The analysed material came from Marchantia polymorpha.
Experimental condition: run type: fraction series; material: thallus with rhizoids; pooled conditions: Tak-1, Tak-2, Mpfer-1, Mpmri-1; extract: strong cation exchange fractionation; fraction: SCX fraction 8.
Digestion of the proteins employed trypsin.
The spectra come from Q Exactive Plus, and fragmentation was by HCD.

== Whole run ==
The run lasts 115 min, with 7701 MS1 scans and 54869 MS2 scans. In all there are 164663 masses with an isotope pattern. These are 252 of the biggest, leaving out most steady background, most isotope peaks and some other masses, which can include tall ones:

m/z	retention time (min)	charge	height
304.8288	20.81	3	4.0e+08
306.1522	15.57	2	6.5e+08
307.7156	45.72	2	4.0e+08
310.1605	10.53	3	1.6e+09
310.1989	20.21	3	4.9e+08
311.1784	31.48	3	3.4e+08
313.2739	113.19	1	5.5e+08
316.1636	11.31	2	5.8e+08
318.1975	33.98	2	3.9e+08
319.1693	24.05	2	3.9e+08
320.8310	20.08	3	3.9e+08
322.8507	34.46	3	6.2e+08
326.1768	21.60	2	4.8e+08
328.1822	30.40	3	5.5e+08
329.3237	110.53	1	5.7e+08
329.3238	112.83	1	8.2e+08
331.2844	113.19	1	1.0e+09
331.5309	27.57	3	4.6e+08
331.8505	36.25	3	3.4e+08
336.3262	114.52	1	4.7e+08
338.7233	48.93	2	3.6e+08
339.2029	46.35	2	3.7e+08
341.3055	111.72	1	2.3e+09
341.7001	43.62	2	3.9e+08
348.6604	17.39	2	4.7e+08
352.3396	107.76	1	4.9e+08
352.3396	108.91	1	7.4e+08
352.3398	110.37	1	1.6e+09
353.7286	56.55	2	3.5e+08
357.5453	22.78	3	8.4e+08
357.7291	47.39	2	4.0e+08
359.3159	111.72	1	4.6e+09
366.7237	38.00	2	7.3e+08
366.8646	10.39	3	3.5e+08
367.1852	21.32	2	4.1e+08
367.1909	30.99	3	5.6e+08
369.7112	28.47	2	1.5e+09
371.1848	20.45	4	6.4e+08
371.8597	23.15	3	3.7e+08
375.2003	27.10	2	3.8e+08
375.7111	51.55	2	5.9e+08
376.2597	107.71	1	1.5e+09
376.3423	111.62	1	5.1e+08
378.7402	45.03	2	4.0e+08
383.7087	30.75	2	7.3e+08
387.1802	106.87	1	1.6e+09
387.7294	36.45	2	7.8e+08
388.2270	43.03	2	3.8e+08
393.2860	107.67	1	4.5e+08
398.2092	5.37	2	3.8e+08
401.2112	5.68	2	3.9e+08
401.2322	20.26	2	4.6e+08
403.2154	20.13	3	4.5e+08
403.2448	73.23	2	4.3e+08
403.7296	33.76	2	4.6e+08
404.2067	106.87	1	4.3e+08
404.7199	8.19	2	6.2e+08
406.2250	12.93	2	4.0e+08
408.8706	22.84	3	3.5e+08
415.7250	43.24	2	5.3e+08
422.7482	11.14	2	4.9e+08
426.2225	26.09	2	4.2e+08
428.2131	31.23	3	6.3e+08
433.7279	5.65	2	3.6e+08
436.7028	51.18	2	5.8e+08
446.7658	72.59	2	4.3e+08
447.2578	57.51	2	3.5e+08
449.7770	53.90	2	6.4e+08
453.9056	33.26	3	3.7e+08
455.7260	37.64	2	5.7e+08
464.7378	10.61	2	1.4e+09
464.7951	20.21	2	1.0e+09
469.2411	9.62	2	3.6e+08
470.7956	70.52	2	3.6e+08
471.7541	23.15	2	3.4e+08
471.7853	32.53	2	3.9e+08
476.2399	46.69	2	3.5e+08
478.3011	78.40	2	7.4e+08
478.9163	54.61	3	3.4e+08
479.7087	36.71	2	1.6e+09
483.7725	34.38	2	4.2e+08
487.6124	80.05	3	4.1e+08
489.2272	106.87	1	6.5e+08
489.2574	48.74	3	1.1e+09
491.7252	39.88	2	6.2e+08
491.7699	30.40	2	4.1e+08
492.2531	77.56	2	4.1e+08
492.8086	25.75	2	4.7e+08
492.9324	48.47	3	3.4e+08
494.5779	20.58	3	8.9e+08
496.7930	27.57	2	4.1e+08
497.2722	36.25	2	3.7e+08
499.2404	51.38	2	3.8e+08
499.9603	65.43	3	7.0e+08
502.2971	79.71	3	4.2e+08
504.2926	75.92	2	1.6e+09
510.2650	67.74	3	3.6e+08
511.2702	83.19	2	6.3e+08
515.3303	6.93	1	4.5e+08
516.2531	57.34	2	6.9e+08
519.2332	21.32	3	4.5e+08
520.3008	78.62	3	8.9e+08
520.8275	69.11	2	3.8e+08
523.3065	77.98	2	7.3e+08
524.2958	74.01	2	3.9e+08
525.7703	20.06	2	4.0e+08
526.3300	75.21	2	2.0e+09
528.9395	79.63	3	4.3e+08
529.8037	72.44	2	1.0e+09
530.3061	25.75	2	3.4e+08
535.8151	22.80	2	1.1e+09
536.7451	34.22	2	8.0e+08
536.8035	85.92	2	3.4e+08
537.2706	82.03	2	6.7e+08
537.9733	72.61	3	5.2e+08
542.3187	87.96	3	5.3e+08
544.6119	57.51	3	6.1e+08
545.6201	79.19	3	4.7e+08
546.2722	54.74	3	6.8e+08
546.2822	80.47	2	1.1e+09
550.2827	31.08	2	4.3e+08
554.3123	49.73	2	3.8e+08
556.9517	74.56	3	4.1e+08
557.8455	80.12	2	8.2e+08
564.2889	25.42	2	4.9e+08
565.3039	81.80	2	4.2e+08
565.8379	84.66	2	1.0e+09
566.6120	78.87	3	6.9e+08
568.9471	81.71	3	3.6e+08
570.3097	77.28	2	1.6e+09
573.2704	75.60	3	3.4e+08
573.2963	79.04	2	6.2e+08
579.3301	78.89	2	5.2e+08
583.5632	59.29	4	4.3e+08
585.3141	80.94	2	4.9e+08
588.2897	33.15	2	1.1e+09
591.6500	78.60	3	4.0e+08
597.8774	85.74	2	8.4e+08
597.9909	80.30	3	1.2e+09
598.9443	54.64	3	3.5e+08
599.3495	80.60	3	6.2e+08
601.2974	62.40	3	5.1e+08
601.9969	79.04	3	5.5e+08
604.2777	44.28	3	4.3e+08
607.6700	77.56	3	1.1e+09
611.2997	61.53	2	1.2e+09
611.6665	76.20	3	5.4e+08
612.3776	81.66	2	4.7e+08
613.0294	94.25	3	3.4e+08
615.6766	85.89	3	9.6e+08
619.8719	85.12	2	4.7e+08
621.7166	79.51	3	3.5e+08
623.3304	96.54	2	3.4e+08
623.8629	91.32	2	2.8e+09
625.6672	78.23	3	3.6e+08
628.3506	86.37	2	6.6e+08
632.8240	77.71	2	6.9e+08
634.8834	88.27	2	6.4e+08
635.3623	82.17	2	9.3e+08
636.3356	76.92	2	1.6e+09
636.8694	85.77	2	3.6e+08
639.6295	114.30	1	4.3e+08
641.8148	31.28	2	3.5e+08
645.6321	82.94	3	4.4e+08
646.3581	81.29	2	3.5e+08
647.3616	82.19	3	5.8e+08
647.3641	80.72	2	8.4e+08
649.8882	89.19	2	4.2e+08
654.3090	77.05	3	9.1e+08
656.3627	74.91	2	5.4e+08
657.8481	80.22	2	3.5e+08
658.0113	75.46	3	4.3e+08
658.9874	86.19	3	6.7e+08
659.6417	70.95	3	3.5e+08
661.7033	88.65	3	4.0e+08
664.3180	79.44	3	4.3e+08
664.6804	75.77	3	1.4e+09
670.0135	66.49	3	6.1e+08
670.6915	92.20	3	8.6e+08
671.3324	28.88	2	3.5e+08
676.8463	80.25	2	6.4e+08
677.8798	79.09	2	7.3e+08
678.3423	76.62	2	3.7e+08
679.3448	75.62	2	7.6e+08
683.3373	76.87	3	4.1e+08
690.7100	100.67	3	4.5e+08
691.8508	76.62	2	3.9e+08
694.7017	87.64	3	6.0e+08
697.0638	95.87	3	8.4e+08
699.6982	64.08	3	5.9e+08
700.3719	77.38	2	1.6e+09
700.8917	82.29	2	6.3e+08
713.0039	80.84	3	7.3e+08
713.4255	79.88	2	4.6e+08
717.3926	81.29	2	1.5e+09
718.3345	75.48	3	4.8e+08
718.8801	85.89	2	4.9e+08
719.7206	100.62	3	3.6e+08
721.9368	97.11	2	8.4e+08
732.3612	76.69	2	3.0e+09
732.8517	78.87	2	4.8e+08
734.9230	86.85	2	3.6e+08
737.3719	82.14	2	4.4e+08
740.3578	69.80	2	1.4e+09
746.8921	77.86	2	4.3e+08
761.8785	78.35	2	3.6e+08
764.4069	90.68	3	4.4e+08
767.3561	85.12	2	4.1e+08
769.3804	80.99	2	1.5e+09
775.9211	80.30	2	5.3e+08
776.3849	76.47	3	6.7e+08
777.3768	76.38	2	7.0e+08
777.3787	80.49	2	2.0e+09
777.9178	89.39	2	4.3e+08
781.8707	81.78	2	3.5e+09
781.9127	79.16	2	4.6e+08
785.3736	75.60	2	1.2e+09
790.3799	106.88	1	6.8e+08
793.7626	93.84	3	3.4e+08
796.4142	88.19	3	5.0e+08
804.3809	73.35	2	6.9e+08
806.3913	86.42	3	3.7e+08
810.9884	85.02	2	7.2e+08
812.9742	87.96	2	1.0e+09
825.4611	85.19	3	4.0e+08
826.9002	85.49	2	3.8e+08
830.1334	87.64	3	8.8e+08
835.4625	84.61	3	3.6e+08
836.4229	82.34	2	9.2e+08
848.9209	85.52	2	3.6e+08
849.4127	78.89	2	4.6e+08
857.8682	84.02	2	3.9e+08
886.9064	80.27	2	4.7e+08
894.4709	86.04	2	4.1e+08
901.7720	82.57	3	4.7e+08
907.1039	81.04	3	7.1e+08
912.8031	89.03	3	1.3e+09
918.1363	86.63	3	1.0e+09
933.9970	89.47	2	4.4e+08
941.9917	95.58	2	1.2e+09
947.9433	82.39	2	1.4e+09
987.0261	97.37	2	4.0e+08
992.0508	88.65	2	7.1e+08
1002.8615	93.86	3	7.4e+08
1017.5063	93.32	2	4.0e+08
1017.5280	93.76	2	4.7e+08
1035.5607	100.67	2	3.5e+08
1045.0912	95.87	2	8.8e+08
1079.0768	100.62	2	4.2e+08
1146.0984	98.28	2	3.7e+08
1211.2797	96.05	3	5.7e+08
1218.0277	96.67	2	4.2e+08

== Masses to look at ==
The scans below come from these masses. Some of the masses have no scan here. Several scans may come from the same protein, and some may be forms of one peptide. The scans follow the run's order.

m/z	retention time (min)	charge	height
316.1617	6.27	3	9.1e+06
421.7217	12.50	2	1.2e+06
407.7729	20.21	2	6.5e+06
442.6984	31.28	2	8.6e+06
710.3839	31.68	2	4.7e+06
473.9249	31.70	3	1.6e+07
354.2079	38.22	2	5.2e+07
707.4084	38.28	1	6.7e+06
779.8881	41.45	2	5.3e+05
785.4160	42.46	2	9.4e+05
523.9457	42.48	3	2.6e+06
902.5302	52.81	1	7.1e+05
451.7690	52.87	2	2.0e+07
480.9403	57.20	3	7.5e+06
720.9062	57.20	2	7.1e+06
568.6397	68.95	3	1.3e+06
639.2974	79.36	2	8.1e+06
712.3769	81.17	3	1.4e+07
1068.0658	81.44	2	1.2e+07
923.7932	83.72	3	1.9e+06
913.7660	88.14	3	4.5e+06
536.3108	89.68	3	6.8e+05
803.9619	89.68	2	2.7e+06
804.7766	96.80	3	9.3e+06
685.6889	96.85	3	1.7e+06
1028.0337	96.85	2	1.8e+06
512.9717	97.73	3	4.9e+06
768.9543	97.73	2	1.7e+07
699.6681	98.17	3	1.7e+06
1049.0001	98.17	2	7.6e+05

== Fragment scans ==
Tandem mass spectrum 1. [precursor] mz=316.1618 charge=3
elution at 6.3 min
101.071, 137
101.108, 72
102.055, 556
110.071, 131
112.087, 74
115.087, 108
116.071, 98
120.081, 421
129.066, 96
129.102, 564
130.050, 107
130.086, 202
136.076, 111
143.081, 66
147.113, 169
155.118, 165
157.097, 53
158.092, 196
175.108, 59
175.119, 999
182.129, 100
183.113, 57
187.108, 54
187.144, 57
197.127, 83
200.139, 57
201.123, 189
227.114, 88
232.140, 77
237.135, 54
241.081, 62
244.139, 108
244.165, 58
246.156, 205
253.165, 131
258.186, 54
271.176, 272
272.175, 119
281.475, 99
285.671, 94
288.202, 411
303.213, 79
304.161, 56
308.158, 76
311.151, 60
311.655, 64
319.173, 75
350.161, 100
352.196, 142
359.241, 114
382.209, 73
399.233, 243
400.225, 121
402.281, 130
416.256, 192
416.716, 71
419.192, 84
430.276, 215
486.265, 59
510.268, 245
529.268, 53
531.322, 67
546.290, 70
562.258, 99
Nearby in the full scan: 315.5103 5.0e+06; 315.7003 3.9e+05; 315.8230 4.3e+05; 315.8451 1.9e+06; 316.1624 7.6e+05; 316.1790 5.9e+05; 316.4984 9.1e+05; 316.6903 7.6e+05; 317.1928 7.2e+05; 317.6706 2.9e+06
Assigned peaks: -
Putative peptide: not identified

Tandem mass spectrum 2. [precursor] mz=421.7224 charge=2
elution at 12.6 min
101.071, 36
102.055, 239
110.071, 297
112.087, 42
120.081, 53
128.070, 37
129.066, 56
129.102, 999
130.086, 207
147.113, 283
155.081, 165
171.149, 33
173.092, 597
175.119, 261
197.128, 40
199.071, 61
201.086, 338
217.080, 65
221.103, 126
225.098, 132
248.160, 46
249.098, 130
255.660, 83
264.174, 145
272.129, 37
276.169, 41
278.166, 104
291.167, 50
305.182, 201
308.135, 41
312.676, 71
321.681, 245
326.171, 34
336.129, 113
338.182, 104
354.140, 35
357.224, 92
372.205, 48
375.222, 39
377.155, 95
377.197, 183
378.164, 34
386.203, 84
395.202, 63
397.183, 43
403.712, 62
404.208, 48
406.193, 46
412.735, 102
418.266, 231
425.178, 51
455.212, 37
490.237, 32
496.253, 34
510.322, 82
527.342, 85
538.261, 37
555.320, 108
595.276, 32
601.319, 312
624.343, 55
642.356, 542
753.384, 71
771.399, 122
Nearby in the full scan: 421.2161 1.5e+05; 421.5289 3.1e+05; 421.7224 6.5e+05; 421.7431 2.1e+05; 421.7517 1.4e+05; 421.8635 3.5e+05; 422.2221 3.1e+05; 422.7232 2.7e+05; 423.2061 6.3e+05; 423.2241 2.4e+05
Assigned peaks: 102.055 immonium E | 110.071 immonium H | 129.102 y1-H2O | 130.086 y1-NH3 | 147.113 y1 | 173.092 a2 | 199.071 internal ES-H2O | 201.086 b2 | 217.080 internal ES | 225.098 internal SH | 248.160 y2 | 278.166 y5++ | 305.182 y3 | 312.676 y6-H2O++ | 321.681 y6++ | 336.129 internal ESH-H2O | 338.182 internal SHL | 354.140 internal ESH | 377.197 y7-H2O++ | 386.203 y7++ | 395.202 internal SHLG | 397.183 a4 | 418.266 y4 | 425.178 b4 | 538.261 b5 | 555.320 y5 | 624.343 y6-H2O | 642.356 y6 | 753.384 y7-H2O | 771.399 y7
Putative peptide: AESHLGTK
Estimated confidence: 0.99
Source protein: Ferredoxin--nitrite reductase, chloroplastic (Mp_3g24720, A0AAF6B4F9)

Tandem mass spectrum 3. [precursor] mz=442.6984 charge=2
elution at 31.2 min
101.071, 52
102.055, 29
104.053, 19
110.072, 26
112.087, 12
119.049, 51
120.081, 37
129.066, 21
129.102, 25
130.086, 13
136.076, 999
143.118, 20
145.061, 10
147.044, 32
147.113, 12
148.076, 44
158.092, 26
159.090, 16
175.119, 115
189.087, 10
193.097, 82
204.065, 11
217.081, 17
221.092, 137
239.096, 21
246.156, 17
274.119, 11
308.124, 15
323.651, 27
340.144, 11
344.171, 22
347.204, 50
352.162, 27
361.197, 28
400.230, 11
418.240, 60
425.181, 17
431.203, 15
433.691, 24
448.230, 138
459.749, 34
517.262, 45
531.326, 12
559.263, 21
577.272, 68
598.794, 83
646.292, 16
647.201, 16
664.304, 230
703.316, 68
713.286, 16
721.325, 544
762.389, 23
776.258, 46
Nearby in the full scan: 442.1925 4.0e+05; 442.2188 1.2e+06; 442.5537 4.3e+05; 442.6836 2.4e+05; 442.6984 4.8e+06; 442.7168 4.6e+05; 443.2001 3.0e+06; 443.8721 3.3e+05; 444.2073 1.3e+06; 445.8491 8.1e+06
Assigned peaks: 102.055 immonium E | 112.087 immonium R-NH3 | 136.076 immonium Y | 145.061 internal GS | 158.092 y1-NH3 | 159.090 immonium W | 175.119 y1 | 189.087 internal SE-CO | 193.097 a2 | 217.081 internal SE | 221.092 b2 | 274.119 internal SW | 308.124 b3 | 323.651 y5-H2O++ | 344.171 y2-NH3 | 352.162 y6-H2O++ | 361.197 y2 | 431.203 y3-NH3 | 433.691 precursor-H2O++ | 448.230 y3 | 559.263 y4-H2O | 577.272 y4 | 646.292 y5-H2O | 664.304 y5 | 703.316 y6-H2O | 721.325 y6
Putative peptide: YGSESWR
Estimated confidence: 0.99
Source protein: Apyrase (AXG93_4689s1210, A0A176WMI0)

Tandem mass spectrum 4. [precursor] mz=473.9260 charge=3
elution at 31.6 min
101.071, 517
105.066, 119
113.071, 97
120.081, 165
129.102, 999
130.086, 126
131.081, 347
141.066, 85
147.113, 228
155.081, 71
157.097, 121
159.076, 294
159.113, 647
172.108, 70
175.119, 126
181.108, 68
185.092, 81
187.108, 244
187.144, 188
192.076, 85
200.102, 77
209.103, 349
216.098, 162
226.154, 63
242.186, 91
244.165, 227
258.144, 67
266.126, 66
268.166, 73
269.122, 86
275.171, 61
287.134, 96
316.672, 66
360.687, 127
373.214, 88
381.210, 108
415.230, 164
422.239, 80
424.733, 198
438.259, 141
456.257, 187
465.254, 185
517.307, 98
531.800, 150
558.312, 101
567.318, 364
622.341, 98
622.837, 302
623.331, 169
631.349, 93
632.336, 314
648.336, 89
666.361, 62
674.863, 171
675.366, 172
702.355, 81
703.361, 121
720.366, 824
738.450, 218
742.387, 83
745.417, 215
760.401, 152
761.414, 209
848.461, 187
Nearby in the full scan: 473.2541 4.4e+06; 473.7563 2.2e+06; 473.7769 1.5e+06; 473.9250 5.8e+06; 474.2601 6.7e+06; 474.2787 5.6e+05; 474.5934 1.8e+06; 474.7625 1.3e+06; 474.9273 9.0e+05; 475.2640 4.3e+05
Assigned peaks: 101.071 immonium Q | 120.081 immonium F | 129.102 y1-H2O | 130.086 y1-NH3 | 131.081 a2 | 141.066 b2-H2O | 147.113 y1 | 159.076 b2 | 258.144 y2-NH3 | 269.122 b3-H2O | 275.171 y2 | 287.134 b3 | 360.687 y6++ | 422.239 y3 | 424.733 y7++ | 531.800 y9++ | 558.312 y10-H2O++ | 567.318 y10++ | 622.341 y11-H2O++ | 622.837 y11-NH3++ | 631.349 y11++ | 674.863 y12++ | 675.366 y12++ 13C | 702.355 y6-H2O | 720.366 y6 | 848.461 y7
Putative peptide: ASQATIKPSNFQK
Estimated confidence: 0.99
Source protein: Apyrase (AXG93_4689s1210, A0A176WMI0)

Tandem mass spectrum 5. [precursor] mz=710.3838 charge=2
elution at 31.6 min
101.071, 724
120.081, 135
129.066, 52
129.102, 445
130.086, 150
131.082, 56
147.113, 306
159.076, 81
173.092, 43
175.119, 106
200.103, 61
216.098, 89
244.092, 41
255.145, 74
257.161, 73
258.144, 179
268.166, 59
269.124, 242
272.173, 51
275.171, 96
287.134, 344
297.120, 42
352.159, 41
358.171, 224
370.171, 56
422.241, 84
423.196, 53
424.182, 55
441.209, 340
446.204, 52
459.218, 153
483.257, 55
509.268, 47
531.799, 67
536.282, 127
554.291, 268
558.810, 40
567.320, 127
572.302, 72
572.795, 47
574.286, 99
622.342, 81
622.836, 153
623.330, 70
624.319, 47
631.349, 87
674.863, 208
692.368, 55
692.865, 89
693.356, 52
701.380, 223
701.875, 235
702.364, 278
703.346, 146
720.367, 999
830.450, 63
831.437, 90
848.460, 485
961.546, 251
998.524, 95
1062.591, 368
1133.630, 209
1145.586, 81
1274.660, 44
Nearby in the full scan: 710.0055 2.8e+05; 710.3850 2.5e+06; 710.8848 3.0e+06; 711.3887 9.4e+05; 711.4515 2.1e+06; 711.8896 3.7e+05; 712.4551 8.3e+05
The same neutral mass as scan 4, in a different charge state and at about the same time. Shared peaks include scan 4's y2, y3, y6, y7, y9++, y10++, y11++ and y12++.
Assigned peaks: 101.071 immonium Q | 120.081 immonium F | 129.102 y1-H2O | 130.086 y1-NH3 | 131.082 a2 | 147.113 y1 | 159.076 b2 | 173.092 internal AT | 200.103 internal QA | 216.098 internal SQ | 257.161 y2-H2O | 258.144 y2-NH3 | 269.124 b3-H2O | 275.171 y2 | 287.134 b3 | 358.171 b4 | 422.241 y3 | 441.209 b5-H2O | 446.204 internal PSNF | 459.218 b5 | 531.799 y9++ | 536.282 y4 | 554.291 b6-H2O | 558.810 y10-NH3++ | 567.320 y10++ | 572.302 b6 | 622.342 y11-H2O++ | 622.836 y11-NH3++ | 631.349 y11++ | 674.863 y12++ | 701.380 precursor-H2O++ | 701.875 precursor-NH3++ | 703.346 y6-NH3 | 720.367 y6 | 830.450 y7-H2O | 831.437 y7-NH3 | 848.460 y7 | 961.546 y8 | 998.524 b10 | 1062.591 y9 | 1133.630 y10 | 1145.586 b11
Putative peptide: ASQATIKPSNFQK
Estimated confidence: 0.99
Source protein: Apyrase (AXG93_4689s1210, A0A176WMI0)

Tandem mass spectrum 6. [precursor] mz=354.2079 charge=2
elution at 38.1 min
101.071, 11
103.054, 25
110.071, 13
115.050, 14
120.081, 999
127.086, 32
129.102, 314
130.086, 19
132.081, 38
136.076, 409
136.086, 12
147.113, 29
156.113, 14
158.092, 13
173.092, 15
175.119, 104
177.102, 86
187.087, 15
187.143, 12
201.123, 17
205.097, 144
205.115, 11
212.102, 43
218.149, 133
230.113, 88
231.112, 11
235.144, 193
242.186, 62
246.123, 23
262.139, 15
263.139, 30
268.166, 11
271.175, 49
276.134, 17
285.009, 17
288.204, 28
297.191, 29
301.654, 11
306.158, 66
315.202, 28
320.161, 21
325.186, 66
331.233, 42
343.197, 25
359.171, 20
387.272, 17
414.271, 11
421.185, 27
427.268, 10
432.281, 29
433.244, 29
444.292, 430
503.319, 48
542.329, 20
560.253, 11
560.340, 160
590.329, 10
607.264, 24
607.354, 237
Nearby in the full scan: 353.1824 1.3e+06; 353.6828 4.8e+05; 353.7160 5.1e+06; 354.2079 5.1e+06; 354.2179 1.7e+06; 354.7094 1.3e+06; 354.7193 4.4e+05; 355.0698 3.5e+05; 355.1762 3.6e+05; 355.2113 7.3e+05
Assigned peaks: 120.081 immonium F | 177.102 a2 | 187.087 b2-H2O | 201.123 y2-NH3 | 205.097 b2 | 212.102 internal GAT-H2O | 218.149 y2 | 230.113 internal GAT | 276.134 b3 | 331.233 y3 | 343.197 internal GATL | 359.171 b4-H2O | 414.271 y4-H2O | 432.281 y4 | 503.319 y5 | 542.329 y6-H2O | 560.340 y6
Putative peptide: FGATLKA
Estimated confidence: 0.85
Other contenders: other, probability 0.15
Source protein: Ferredoxin--nitrite reductase, chloroplastic (Mp_3g24720, A0AAF6B4F9)

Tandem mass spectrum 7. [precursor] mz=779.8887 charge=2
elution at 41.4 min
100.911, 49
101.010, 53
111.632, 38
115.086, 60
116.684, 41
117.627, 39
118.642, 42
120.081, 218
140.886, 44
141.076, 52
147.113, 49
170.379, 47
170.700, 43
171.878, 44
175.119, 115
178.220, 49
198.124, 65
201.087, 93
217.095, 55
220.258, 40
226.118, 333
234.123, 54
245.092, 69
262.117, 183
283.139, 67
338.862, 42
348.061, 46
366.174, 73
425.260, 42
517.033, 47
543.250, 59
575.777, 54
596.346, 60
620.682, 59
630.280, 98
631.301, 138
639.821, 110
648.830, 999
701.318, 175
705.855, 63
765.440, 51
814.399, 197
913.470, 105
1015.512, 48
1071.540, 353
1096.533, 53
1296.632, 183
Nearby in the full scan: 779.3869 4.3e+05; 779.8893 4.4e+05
Assigned peaks: 120.081 immonium F | 147.113 y1 | 198.124 internal PQ-CO | 226.118 internal PQ | 234.123 a2 | 245.092 b2-NH3 | 262.117 b2 | 283.139 internal PQG | 543.250 y5 | 630.280 y6 | 639.821 b13-H2O++ | 648.830 b13++ | 701.318 y7 | 705.855 y14++ | 814.399 y8 | 913.470 y9 | 1015.512 b10 | 1071.540 y11 | 1296.632 b13
Putative peptide: FNPQGTVIASGSHDK isolated at M+1
Estimated confidence: 0.99
Source protein: Uncharacterized protein (AXG93_4193s1010, A0A176W510)

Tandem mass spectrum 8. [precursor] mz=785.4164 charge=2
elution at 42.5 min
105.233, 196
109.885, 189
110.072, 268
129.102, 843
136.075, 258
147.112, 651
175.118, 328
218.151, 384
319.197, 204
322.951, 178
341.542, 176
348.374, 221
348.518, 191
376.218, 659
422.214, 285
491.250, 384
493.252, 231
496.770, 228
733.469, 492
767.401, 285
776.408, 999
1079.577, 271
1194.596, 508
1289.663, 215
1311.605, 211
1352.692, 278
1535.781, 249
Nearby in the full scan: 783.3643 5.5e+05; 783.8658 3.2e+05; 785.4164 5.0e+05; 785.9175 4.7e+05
Assigned peaks: 129.102 y1-H2O | 147.112 y1 | 218.151 y2 | 319.197 y3 | 376.218 y4 | 491.250 y5 | 733.469 b7 | 776.408 precursor-H2O++ | 1079.577 b11 | 1194.596 b12 | 1352.692 b14
Putative peptide: RGPPLIVSGSDDGTAK
Estimated confidence: 0.90
Source protein: Uncharacterized protein (AXG93_4193s1010, A0A176W510)

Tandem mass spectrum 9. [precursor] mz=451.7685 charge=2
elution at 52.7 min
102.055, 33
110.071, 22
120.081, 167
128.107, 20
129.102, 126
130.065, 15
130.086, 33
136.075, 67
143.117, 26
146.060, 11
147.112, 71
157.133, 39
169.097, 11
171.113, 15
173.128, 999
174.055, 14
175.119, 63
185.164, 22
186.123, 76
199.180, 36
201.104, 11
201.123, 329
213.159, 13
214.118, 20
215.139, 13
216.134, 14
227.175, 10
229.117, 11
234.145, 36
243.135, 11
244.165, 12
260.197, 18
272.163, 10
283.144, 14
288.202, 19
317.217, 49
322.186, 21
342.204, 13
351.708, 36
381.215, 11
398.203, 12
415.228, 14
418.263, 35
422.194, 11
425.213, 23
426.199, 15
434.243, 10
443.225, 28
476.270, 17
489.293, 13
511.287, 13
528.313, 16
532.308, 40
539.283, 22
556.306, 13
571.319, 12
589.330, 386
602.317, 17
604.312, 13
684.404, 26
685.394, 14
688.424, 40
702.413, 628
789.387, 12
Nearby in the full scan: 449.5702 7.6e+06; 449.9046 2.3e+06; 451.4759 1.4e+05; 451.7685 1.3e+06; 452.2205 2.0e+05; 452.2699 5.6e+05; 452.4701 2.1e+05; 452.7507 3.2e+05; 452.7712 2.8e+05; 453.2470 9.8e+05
Assigned peaks: 129.102 y1-H2O | 130.086 y1-NH3 | 143.117 internal LG-CO | 147.112 y1 | 171.113 internal LG | 173.128 a2 | 199.180 internal LL-CO | 201.123 b2 | 227.175 internal LL | 260.197 y2 | 317.217 y3 | 351.708 y7++ | 418.263 y4 | 532.308 y5 | 571.319 y6-H2O | 589.330 y6 | 684.404 y7-H2O | 685.394 y7-NH3 | 702.413 y7
Putative peptide: SLLGNTGLK
Estimated confidence: 0.99
Source protein: Apyrase (AXG93_4689s1210, A0A176WMI0)

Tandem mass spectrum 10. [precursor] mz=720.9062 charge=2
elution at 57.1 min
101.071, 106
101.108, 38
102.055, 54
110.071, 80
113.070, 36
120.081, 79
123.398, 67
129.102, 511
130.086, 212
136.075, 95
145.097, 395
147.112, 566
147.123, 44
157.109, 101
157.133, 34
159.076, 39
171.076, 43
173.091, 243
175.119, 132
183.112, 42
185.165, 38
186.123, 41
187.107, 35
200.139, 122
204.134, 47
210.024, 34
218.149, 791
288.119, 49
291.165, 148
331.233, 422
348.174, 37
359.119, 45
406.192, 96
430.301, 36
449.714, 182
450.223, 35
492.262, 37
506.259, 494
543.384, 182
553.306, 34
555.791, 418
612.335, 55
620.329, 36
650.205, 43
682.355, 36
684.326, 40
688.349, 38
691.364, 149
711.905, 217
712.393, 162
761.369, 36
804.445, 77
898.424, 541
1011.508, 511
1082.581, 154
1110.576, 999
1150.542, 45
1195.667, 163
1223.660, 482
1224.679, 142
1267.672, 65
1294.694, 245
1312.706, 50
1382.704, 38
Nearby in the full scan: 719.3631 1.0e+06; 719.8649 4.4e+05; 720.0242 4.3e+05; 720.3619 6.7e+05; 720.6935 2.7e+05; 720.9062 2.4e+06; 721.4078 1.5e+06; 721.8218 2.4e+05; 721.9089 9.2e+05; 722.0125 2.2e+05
Assigned peaks: 101.108 immonium K | 102.055 immonium E | 129.102 y1-H2O | 130.086 y1-NH3 | 147.112 y1 | 200.139 y2-H2O | 218.149 y2 | 331.233 y3 | 430.301 y4 | 449.714 b8++ | 506.259 b9++ | 543.384 y5 | 553.306 b5 | 555.791 b10++ | 612.335 b11++ | 682.355 b6 | 711.905 precursor-H2O++ | 712.393 precursor-NH3++ | 898.424 b8 | 1011.508 b9 | 1082.581 a10 | 1110.576 b10 | 1195.667 a11 | 1223.660 b11 | 1267.672 y12-NH3 | 1294.694 b12
Putative peptide: RPLGEETDLVIAK
Estimated confidence: 0.99
Source protein: Uncharacterized protein (AXG93_4193s1010, A0A176W510)

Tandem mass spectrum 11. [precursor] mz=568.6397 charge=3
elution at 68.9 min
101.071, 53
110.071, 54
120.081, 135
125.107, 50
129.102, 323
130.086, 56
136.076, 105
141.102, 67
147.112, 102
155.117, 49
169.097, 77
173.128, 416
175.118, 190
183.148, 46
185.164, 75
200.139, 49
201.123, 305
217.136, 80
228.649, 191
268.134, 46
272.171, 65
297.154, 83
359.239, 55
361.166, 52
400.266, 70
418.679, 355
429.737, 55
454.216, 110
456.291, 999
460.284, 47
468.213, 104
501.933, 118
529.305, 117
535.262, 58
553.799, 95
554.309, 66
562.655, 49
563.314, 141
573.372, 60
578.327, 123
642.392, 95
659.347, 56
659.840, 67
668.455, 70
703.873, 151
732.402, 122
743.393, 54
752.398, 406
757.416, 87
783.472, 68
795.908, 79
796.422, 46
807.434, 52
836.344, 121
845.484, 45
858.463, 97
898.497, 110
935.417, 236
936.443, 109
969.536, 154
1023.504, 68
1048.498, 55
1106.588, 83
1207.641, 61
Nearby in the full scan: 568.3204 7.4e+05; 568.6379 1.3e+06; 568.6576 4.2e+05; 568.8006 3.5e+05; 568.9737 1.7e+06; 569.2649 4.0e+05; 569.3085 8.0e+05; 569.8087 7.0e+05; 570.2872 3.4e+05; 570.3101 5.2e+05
Assigned peaks: 101.071 immonium Q | 110.071 immonium H | 141.102 internal PA-CO | 169.097 internal PA | 173.128 a2 | 175.118 y1 | 201.123 b2 | 228.649 y4++ | 297.154 internal PAQ | 359.239 y3 | 456.291 y4 | 501.933 y14+++ | 535.262 internal PAQTH | 553.799 y10++ | 659.347 y12-H2O++ | 659.840 y12-NH3++ | 703.873 y13++ | 743.393 y14-H2O++ | 752.398 y14++ | 783.472 y7 | 795.908 y15++ | 898.497 y8 | 969.536 y9 | 1106.588 y10 | 1207.641 y11
Putative peptide: LSPAQTHADDVIPALR
Estimated confidence: 0.99
Source protein: NADP-dependent oxidoreductase domain-containing protein (AXG93_421s1020, A0A176VL57)

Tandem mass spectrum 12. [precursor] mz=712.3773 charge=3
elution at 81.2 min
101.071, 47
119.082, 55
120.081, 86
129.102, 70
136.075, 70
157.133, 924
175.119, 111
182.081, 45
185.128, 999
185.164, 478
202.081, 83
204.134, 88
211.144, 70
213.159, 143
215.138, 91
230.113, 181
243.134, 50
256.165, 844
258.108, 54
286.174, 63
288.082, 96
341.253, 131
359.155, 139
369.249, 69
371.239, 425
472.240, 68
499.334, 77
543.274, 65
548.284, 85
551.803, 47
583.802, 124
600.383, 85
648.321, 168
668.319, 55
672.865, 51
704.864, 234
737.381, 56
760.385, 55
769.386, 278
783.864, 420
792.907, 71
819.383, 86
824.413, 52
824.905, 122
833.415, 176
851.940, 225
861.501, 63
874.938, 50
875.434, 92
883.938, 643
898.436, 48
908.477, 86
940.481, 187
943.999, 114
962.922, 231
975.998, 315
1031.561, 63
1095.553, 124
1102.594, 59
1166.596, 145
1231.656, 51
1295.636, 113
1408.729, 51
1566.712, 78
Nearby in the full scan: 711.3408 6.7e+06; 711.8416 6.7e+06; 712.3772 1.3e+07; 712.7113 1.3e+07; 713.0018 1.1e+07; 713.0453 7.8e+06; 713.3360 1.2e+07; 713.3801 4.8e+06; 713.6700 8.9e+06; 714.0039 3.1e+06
Assigned peaks: 101.071 immonium Q | 120.081 immonium F | 157.133 a2 | 175.119 y1 | 185.128 b2 | 215.138 internal IT | 230.113 internal TQ | 243.134 internal EL | 256.165 b3 | 258.108 internal QE | 286.174 internal AIT | 341.253 a4 | 359.155 internal TQE | 369.249 b4 | 371.239 y3 | 472.240 internal ITQE | 499.334 y4 | 548.284 y9++ | 551.803 y10-CH4SO++ | 583.802 y10++ | 600.383 y5 | 648.321 y11++ | 672.865 y12-CH4SO++ | 704.864 y12++ | 737.381 y13-CH4SO++ | 760.385 y13-H2O++ | 769.386 y13++ | 824.413 y14-H2O++ | 824.905 y14-NH3++ | 833.415 y14++ | 851.940 y15-CH4SO++ | 874.938 y15-H2O++ | 875.434 y15-H2O++ 13C | 883.938 y15++ | 908.477 y16-CH4SO++ | 940.481 y16++ | 943.999 y17-CH4SO++ | 975.998 y17++ | 1031.561 y9-CH4SO | 1095.553 y9 | 1102.594 y10-CH4SO | 1166.596 y10 | 1295.636 y11 | 1408.729 y12
Putative peptide: ALAITQELEASM[Oxidation]NFTKPVR
Estimated confidence: 0.99
Source protein: Ferredoxin--nitrite reductase, chloroplastic (Mp_3g24720, A0AAF6B4F9)

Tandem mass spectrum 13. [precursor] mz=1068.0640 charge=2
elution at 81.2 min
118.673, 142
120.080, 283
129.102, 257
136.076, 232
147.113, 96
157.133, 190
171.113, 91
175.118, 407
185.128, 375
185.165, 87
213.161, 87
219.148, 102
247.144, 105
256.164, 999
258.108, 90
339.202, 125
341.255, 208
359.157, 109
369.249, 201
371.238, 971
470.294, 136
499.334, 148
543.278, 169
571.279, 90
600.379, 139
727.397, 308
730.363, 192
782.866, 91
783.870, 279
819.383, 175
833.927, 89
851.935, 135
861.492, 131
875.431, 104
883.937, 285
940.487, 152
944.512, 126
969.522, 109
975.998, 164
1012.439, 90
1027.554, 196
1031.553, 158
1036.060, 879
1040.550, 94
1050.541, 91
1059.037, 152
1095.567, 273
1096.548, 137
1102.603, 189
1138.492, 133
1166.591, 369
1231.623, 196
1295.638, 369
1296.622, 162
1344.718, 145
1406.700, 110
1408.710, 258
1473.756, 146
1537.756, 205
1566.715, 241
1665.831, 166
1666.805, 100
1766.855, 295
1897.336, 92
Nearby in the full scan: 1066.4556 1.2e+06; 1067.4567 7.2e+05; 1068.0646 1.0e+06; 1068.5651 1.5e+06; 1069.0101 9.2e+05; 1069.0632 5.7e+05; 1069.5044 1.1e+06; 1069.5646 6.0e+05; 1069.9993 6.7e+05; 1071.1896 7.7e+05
Same neutral mass as scan 12, in a different charge state and at about the same time. Recurring here: scan 12's y5, y9, y10, y11, y12, y15++, y16++ and y17++.
Assigned peaks: 120.080 immonium F | 157.133 a2 | 175.118 y1 | 185.128 b2 | 256.164 b3 | 258.108 internal QE | 341.255 a4 | 359.157 internal TQE | 369.249 b4 | 371.238 y3 | 470.294 b5 | 499.334 y4 | 600.379 y5 | 727.397 b7 | 851.935 y15-CH4SO++ | 861.492 y7 | 875.431 y15-NH3++ | 883.937 y15++ | 940.487 y16++ | 969.522 b9 | 975.998 y17++ | 1031.553 y9-CH4SO | 1036.060 precursor-CH4SO++ | 1040.550 b10 | 1059.037 precursor-H2O++ | 1095.567 y9 | 1102.603 y10-CH4SO | 1166.591 y10 | 1295.638 y11 | 1344.718 y12-CH4SO | 1408.710 y12 | 1473.756 y13-CH4SO | 1537.756 y13 | 1665.831 y14 | 1766.855 y15
Putative peptide: ALAITQELEASM[Oxidation]NFTKPVR
Estimated confidence: 0.99
Source protein: Ferredoxin--nitrite reductase, chloroplastic (Mp_3g24720, A0AAF6B4F9)

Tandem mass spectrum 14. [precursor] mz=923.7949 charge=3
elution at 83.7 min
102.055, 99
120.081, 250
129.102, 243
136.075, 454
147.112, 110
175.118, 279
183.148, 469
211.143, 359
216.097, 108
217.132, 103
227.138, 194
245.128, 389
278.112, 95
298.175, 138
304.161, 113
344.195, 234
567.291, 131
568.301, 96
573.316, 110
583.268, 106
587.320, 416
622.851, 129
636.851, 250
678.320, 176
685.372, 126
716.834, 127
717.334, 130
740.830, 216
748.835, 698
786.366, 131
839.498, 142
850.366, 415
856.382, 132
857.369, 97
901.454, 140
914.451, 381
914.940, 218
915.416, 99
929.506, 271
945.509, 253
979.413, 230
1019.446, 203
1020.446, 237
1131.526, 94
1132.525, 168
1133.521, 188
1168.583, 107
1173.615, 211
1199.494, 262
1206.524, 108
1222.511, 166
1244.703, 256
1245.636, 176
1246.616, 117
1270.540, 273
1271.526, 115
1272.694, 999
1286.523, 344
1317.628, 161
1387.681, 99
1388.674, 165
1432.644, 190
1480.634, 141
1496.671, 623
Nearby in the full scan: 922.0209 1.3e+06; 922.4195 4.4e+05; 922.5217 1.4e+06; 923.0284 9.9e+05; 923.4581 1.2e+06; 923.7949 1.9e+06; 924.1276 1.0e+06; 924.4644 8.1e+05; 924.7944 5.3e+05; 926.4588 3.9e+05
Assigned peaks: -
Putative peptide: unidentified

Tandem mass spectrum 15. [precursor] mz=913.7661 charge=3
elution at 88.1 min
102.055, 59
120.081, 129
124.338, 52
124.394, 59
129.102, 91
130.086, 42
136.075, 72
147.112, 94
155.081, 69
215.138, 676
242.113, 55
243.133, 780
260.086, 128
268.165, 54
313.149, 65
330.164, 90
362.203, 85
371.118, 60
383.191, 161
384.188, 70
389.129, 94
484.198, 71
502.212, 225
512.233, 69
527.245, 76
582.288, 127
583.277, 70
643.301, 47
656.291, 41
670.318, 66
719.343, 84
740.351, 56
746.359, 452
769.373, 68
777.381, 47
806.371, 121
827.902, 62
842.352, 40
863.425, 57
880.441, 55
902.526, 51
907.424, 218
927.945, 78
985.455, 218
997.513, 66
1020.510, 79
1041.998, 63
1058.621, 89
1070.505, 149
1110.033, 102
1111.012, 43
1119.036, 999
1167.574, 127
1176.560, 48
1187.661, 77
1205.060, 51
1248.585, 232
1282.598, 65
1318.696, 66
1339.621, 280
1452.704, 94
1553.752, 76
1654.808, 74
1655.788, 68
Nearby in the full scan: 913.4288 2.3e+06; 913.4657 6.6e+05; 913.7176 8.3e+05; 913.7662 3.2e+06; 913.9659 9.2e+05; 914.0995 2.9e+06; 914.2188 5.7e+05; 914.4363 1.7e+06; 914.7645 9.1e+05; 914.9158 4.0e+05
Assigned peaks: 102.055 immonium E | 120.081 immonium F | 129.102 y1-H2O | 130.086 y1-NH3 | 136.075 immonium Y | 147.112 y1 | 155.081 internal PG | 215.138 a2 | 243.133 b2 | 260.086 internal SGD | 268.165 internal PGI | 330.164 b3 | 362.203 y3 | 383.191 internal DPGI | 389.129 internal ESGD | 484.198 b5-H2O | 502.212 b5 | 512.233 internal PGIDE | 582.288 y5 | 656.291 b7 | 670.318 y12++ | 719.343 y6 | 769.373 b8 | 777.381 y14++ | 806.371 y7 | 827.902 y15++ | 863.425 y16++ | 907.424 y8 | 927.945 y17++ | 985.455 y18++ | 1020.510 y9 | 1041.998 y19++ | 1070.505 y20++ | 1110.033 y21-H2O++ | 1119.036 y21++ | 1167.574 y10 | 1176.560 y22++ | 1205.060 y23++ | 1248.585 y24++ | 1282.598 y11 | 1339.621 y12 | 1452.704 y13 | 1553.752 y14 | 1654.808 y15
Putative peptide: IESGDPGIDEATTLGDFLTSHGYSQK isolated at M+1
Estimated confidence: 0.99
Source protein: Amine oxidase domain-containing protein (Mp_7g04870, A0AAF6BW84)

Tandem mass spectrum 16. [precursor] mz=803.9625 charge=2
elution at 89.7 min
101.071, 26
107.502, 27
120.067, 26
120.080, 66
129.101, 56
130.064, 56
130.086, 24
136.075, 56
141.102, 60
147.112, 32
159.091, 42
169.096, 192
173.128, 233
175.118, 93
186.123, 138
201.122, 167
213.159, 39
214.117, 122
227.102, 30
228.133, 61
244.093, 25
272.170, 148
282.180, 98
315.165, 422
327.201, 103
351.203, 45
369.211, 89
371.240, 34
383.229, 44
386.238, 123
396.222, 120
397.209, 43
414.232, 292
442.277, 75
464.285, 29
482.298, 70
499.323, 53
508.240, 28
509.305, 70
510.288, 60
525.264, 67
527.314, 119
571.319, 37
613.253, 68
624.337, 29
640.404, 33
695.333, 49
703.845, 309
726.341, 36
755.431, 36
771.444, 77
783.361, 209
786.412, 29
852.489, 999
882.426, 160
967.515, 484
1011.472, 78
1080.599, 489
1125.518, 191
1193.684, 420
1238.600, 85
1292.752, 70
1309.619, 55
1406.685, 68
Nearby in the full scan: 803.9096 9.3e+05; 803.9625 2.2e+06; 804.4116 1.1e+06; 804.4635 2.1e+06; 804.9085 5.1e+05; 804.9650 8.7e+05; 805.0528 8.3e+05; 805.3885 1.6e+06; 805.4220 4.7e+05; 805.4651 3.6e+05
Assigned peaks: 141.102 internal PA-CO | 169.096 internal PA | 173.128 a2 | 175.118 y1 | 186.123 internal NV-CO | 201.122 b2 | 213.159 internal VL | 214.117 internal NV | 228.133 internal LN | 272.170 y2 | 282.180 internal PAL | 315.165 b3 | 327.201 internal LNV | 371.240 y3 | 386.238 a4 | 396.222 b4-H2O | 397.209 b4-NH3 | 414.232 b4 | 442.277 y4 | 499.323 a5 | 509.305 b5-H2O | 510.288 b5-NH3 | 527.314 b5 | 571.319 y5 | 640.404 b6 | 755.431 b7 | 852.489 b8 | 967.515 y9 | 1080.599 y10 | 1193.684 y11 | 1292.752 y12
Putative peptide: SLNVLLDPALEAVPR
Estimated confidence: 0.99
Source protein: Apyrase (AXG93_4689s1210, A0A176WMI0)

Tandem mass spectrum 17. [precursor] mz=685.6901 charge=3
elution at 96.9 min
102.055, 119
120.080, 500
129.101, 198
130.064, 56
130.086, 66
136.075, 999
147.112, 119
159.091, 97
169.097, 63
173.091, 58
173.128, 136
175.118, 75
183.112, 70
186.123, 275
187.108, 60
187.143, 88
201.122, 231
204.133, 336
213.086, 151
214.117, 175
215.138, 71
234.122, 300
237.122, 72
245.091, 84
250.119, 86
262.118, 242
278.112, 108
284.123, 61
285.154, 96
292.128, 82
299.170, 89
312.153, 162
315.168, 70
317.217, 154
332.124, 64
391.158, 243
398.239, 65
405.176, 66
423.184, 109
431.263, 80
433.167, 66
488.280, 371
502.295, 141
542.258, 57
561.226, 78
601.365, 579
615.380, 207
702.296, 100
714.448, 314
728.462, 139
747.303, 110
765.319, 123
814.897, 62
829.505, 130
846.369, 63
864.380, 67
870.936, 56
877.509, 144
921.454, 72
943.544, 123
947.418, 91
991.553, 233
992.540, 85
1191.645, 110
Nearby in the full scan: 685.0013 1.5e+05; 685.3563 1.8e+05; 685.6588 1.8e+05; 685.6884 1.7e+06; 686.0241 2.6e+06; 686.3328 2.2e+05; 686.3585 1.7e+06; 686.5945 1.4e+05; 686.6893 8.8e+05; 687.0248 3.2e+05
Assigned peaks: 102.055 a1 | 129.101 y1-H2O | 130.086 y1-NH3 | 136.075 immonium Y | 147.112 y1 | 159.091 immonium W | 173.128 internal VT-CO | 183.112 internal VT-H2O | 186.123 y2-H2O | 187.108 y2-NH3 | 201.122 internal VT | 204.133 y2 | 214.117 internal VN | 250.119 internal NY-CO | 278.112 internal NY | 285.154 internal LGN | 292.128 internal YQ | 315.168 internal TVN | 317.217 y3 | 398.239 internal LLGN | 431.263 y4 | 433.167 b4-H2O | 488.280 y5 | 561.226 b5-H2O | 601.365 y6 | 714.448 y7 | 747.303 b6-H2O | 765.319 b6 | 846.369 b7-H2O | 864.380 b7 | 877.509 y8 | 947.418 b8-H2O | 991.553 y9
Putative peptide: EGTYQWVTVNYLLGNLGK
Estimated confidence: 0.98
Source protein: Apyrase (AXG93_4689s1210, A0A176WMI0)

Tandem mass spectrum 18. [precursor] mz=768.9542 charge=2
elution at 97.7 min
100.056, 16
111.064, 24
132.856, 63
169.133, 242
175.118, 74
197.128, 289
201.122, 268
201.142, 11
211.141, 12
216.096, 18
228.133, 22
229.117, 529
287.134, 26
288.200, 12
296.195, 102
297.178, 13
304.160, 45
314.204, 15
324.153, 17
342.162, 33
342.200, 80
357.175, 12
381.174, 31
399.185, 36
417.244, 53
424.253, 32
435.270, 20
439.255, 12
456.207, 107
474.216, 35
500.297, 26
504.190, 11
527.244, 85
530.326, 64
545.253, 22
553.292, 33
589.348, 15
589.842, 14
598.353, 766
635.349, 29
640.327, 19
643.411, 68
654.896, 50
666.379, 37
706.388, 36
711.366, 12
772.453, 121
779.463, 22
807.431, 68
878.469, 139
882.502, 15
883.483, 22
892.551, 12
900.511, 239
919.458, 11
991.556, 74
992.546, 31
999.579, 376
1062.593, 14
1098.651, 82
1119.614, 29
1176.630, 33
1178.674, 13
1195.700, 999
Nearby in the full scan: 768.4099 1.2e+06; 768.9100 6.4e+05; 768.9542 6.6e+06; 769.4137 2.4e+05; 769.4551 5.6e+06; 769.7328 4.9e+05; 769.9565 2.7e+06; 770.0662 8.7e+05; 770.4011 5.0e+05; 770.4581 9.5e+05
Assigned peaks: 169.133 internal PV-CO | 175.118 y1 | 197.128 internal PV | 201.122 a2 | 211.141 internal IP | 228.133 internal VQ | 229.117 b2 | 287.134 y2-NH3 | 296.195 internal PVV | 304.160 y2 | 314.204 a3 | 342.200 b3 | 357.175 internal VQE | 417.244 y3 | 424.253 internal PVVQ | 439.255 b4 | 500.297 y8++ | 530.326 y4 | 553.292 internal PVVQE | 589.348 y10-H2O++ | 589.842 y10-NH3++ | 598.353 y10++ | 643.411 y5 | 654.896 y11++ | 666.379 internal PVVQEI | 772.453 y6 | 882.502 y7-H2O | 883.483 y7-NH3 | 900.511 y7 | 999.579 y8 | 1098.651 y9 | 1178.674 y10-NH3 | 1195.700 y10
Putative peptide: DLIPVVQEILIER
Estimated confidence: 0.99
Source protein: Ferredoxin--nitrite reductase, chloroplastic (Mp_3g24720, A0AAF6B4F9)

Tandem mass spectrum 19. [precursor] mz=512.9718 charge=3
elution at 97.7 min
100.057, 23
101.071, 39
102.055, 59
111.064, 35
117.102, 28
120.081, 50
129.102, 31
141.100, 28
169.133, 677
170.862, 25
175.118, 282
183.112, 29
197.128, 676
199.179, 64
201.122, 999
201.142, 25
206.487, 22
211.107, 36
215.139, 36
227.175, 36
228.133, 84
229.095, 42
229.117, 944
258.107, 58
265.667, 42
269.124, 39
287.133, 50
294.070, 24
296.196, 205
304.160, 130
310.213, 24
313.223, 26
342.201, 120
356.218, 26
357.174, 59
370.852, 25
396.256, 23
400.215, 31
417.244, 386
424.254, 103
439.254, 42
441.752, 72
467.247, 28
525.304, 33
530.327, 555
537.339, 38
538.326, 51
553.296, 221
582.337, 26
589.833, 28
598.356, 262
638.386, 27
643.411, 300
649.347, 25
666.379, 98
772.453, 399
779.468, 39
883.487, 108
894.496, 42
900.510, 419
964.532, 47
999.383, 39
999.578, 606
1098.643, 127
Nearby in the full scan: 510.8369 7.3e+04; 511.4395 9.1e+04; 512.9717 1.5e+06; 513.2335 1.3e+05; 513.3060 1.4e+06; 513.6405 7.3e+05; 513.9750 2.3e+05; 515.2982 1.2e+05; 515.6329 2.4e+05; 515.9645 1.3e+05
Same neutral mass as scan 18, in a different charge state and at about the same time. The peaks in common include that scan's y3, y4, y5, y6, y7, y8, y9 and y10++.
Assigned peaks: 101.071 immonium Q | 102.055 immonium E | 169.133 internal PV-CO | 175.118 y1 | 197.128 internal PV | 199.179 internal LI-CO | 201.122 a2 | 211.107 b2-H2O | 227.175 internal LI | 228.133 internal VQ | 229.117 b2 | 258.107 internal QE | 265.667 y4++ | 287.133 y2-NH3 | 296.196 internal PVV | 304.160 y2 | 310.213 internal IPV | 342.201 b3 | 356.218 internal EIL | 357.174 internal VQE | 400.215 y3-NH3 | 417.244 y3 | 424.254 internal PVVQ | 439.254 b4 | 441.752 y7-H2O++ | 530.327 y4 | 538.326 b5 | 553.296 internal PVVQE | 598.356 y10++ | 643.411 y5 | 666.379 internal PVVQEI | 772.453 y6 | 883.487 y7-NH3 | 894.496 b8 | 900.510 y7 | 999.578 y8 | 1098.643 y9
Putative peptide: DLIPVVQEILIER
Estimated confidence: 0.99
Source protein: Ferredoxin--nitrite reductase, chloroplastic (Mp_3g24720, A0AAF6B4F9)

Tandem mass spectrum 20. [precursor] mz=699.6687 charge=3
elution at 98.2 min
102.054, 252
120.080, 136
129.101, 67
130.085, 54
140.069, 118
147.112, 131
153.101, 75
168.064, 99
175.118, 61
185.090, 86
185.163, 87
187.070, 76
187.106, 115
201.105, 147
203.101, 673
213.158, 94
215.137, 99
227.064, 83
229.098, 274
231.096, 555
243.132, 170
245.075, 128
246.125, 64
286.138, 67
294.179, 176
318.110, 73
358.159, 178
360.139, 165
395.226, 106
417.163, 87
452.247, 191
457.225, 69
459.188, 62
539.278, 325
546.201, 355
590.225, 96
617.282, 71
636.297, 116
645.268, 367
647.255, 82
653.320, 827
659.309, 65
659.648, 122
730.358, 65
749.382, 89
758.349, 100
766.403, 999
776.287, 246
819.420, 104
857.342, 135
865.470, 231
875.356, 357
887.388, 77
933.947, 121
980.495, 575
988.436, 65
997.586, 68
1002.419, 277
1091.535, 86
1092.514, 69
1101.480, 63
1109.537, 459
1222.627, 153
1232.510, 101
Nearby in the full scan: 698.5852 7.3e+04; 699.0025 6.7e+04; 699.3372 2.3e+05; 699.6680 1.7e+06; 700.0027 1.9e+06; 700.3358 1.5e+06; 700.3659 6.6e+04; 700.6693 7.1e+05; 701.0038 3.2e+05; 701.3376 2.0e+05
Assigned peaks: 102.054 immonium E | 120.080 immonium F | 129.101 y1-H2O | 130.085 y1-NH3 | 147.112 y1 | 185.163 internal VL-CO | 187.070 internal GE | 201.105 internal PM-CO | 203.101 a2 | 213.158 internal VL | 215.137 internal LE-CO | 227.064 internal ED-H2O | 229.098 internal PM | 231.096 b2 | 243.132 internal LE | 245.075 internal ED | 286.138 internal GEV | 294.179 y2 | 318.110 internal MGE | 358.159 internal LED | 360.139 internal PMM | 395.226 y3 | 452.247 y4 | 457.225 internal VLED | 459.188 b4 | 539.278 y5 | 546.201 internal PMMGE | 590.225 b5 | 636.297 y6-NH3 | 645.268 internal PMMGEV | 653.320 y6 | 749.382 y7-NH3 | 766.403 y7 | 776.287 b7 | 857.342 b8-H2O | 865.470 y8 | 875.356 b8 | 933.947 y17++ | 980.495 y9 | 988.436 b9 | 1091.535 y10-H2O | 1092.514 y10-NH3 | 1109.537 y10 | 1222.627 y11 | 1232.510 b11
Putative peptide: TEPMMGEVLEDVLNSGTFK
Estimated confidence: 0.99
Source protein: NADP-dependent oxidoreductase domain-containing protein (AXG93_421s1020, A0A176VL57)

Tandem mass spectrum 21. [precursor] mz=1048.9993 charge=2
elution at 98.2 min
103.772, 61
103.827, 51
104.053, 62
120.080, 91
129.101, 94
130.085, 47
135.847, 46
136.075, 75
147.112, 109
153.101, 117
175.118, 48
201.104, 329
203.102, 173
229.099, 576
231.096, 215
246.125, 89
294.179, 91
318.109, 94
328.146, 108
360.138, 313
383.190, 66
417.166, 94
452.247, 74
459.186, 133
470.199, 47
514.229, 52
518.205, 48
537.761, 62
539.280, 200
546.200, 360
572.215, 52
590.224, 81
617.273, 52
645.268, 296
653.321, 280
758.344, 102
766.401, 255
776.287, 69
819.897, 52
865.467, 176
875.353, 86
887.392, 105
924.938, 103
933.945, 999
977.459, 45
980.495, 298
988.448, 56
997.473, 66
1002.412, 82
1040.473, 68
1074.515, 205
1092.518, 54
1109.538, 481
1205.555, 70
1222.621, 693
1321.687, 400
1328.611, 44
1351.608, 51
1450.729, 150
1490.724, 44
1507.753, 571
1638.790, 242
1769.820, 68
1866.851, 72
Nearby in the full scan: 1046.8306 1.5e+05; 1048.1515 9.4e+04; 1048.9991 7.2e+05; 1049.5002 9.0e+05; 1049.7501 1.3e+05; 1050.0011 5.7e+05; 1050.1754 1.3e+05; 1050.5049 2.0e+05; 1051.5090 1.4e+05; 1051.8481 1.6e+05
The same neutral mass as scan 20, in a different charge state and at about the same time. Recurring here: that scan's y5, y6, y7, y8, y9, y10, y11 and y17++.
Assigned peaks: 104.053 immonium M | 120.080 immonium F | 129.101 y1-H2O | 130.085 y1-NH3 | 147.112 y1 | 201.104 internal PM-CO | 203.102 a2 | 229.099 internal PM | 231.096 b2 | 294.179 y2 | 318.109 internal MGE | 328.146 b3 | 360.138 internal PMM | 452.247 y4 | 459.186 b4 | 539.280 y5 | 546.200 internal PMMGE | 572.215 b5-H2O | 590.224 b5 | 645.268 internal PMMGEV | 653.321 y6 | 766.401 y7 | 776.287 b7 | 819.897 y15++ | 865.467 y8 | 875.353 b8 | 924.938 y17-H2O++ | 933.945 y17++ | 980.495 y9 | 988.448 b9 | 1040.473 precursor-NH3++ | 1092.518 y10-NH3 | 1109.538 y10 | 1222.621 y11 | 1321.687 y12 | 1450.729 y13 | 1490.724 y14-NH3 | 1507.753 y14 | 1638.790 y15 | 1769.820 y16
Putative peptide: TEPMMGEVLEDVLNSGTFK
Estimated confidence: 0.99
Source protein: NADP-dependent oxidoreductase domain-containing protein (AXG93_421s1020, A0A176VL57)

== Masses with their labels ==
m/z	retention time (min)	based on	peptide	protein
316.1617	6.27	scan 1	unlabelled	-
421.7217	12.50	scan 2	AESHLGTK	Ferredoxin--nitrite reductase, chloroplastic (A0AAF6B4F9)
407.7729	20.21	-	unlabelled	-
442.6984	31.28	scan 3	YGSESWR	Apyrase (A0A176WMI0)
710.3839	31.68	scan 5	ASQATIKPSNFQK	Apyrase (A0A176WMI0)
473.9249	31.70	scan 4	ASQATIKPSNFQK	Apyrase (A0A176WMI0)
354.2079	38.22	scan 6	FGATLKA	Ferredoxin--nitrite reductase, chloroplastic (A0AAF6B4F9)
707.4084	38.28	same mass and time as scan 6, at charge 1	FGATLKA	Ferredoxin--nitrite reductase, chloroplastic (A0AAF6B4F9)
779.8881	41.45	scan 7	FNPQGTVIASGSHDK isolated at M+1	Uncharacterized protein (A0A176W510)
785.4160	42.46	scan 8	RGPPLIVSGSDDGTAK	Uncharacterized protein (A0A176W510)
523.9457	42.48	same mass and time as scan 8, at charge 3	RGPPLIVSGSDDGTAK	Uncharacterized protein (A0A176W510)
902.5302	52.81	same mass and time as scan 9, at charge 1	SLLGNTGLK	Apyrase (A0A176WMI0)
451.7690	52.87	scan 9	SLLGNTGLK	Apyrase (A0A176WMI0)
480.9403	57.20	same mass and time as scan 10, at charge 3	RPLGEETDLVIAK	Uncharacterized protein (A0A176W510)
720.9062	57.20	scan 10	RPLGEETDLVIAK	Uncharacterized protein (A0A176W510)
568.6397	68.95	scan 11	LSPAQTHADDVIPALR	NADP-dependent oxidoreductase domain-containing protein (A0A176VL57)
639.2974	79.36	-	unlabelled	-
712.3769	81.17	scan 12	ALAITQELEASM[Oxidation]NFTKPVR	Ferredoxin--nitrite reductase, chloroplastic (A0AAF6B4F9)
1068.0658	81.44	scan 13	ALAITQELEASM[Oxidation]NFTKPVR	Ferredoxin--nitrite reductase, chloroplastic (A0AAF6B4F9)
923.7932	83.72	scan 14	unlabelled	-
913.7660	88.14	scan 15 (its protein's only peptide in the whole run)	IESGDPGIDEATTLGDFLTSHGYSQK isolated at M+1	Amine oxidase domain-containing protein (A0AAF6BW84) (rests on one peptide)
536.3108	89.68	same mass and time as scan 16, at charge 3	SLNVLLDPALEAVPR	Apyrase (A0A176WMI0)
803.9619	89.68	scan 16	SLNVLLDPALEAVPR	Apyrase (A0A176WMI0)
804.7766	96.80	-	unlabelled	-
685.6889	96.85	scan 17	EGTYQWVTVNYLLGNLGK	Apyrase (A0A176WMI0)
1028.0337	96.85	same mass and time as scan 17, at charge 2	EGTYQWVTVNYLLGNLGK	Apyrase (A0A176WMI0)
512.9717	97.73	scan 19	DLIPVVQEILIER	Ferredoxin--nitrite reductase, chloroplastic (A0AAF6B4F9)
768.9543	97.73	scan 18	DLIPVVQEILIER	Ferredoxin--nitrite reductase, chloroplastic (A0AAF6B4F9)
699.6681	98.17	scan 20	TEPMMGEVLEDVLNSGTFK	NADP-dependent oxidoreductase domain-containing protein (A0A176VL57)
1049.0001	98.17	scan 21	TEPMMGEVLEDVLNSGTFK	NADP-dependent oxidoreductase domain-containing protein (A0A176VL57)

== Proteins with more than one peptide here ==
- Scans 2, 6, 12, 13, 18 and 19: 4 peptides of Ferredoxin--nitrite reductase, chloroplastic (Mp_3g24720, A0AAF6B4F9). These scans cover residues 519-537, 583-590 and 599-618 of its 618 residues.
- Scans 3, 4, 5, 9, 16 and 17: 5 peptides of Apyrase (AXG93_4689s1210, A0A176WMI0). These scans cover residues 300-314, 347-355, 369-386, 479-485 and 555-567 of its 645 residues.
- Scans 7, 8 and 10: 3 peptides of Uncharacterized protein (AXG93_4193s1010, A0A176W510). These scans cover residues 6-18, 70-84 and 158-173 of its 357 residues.
- Scans 11, 20 and 21: 2 peptides of NADP-dependent oxidoreductase domain-containing protein (AXG93_421s1020, A0A176VL57). These scans cover residues 67-85 and 95-110 of its 335 residues.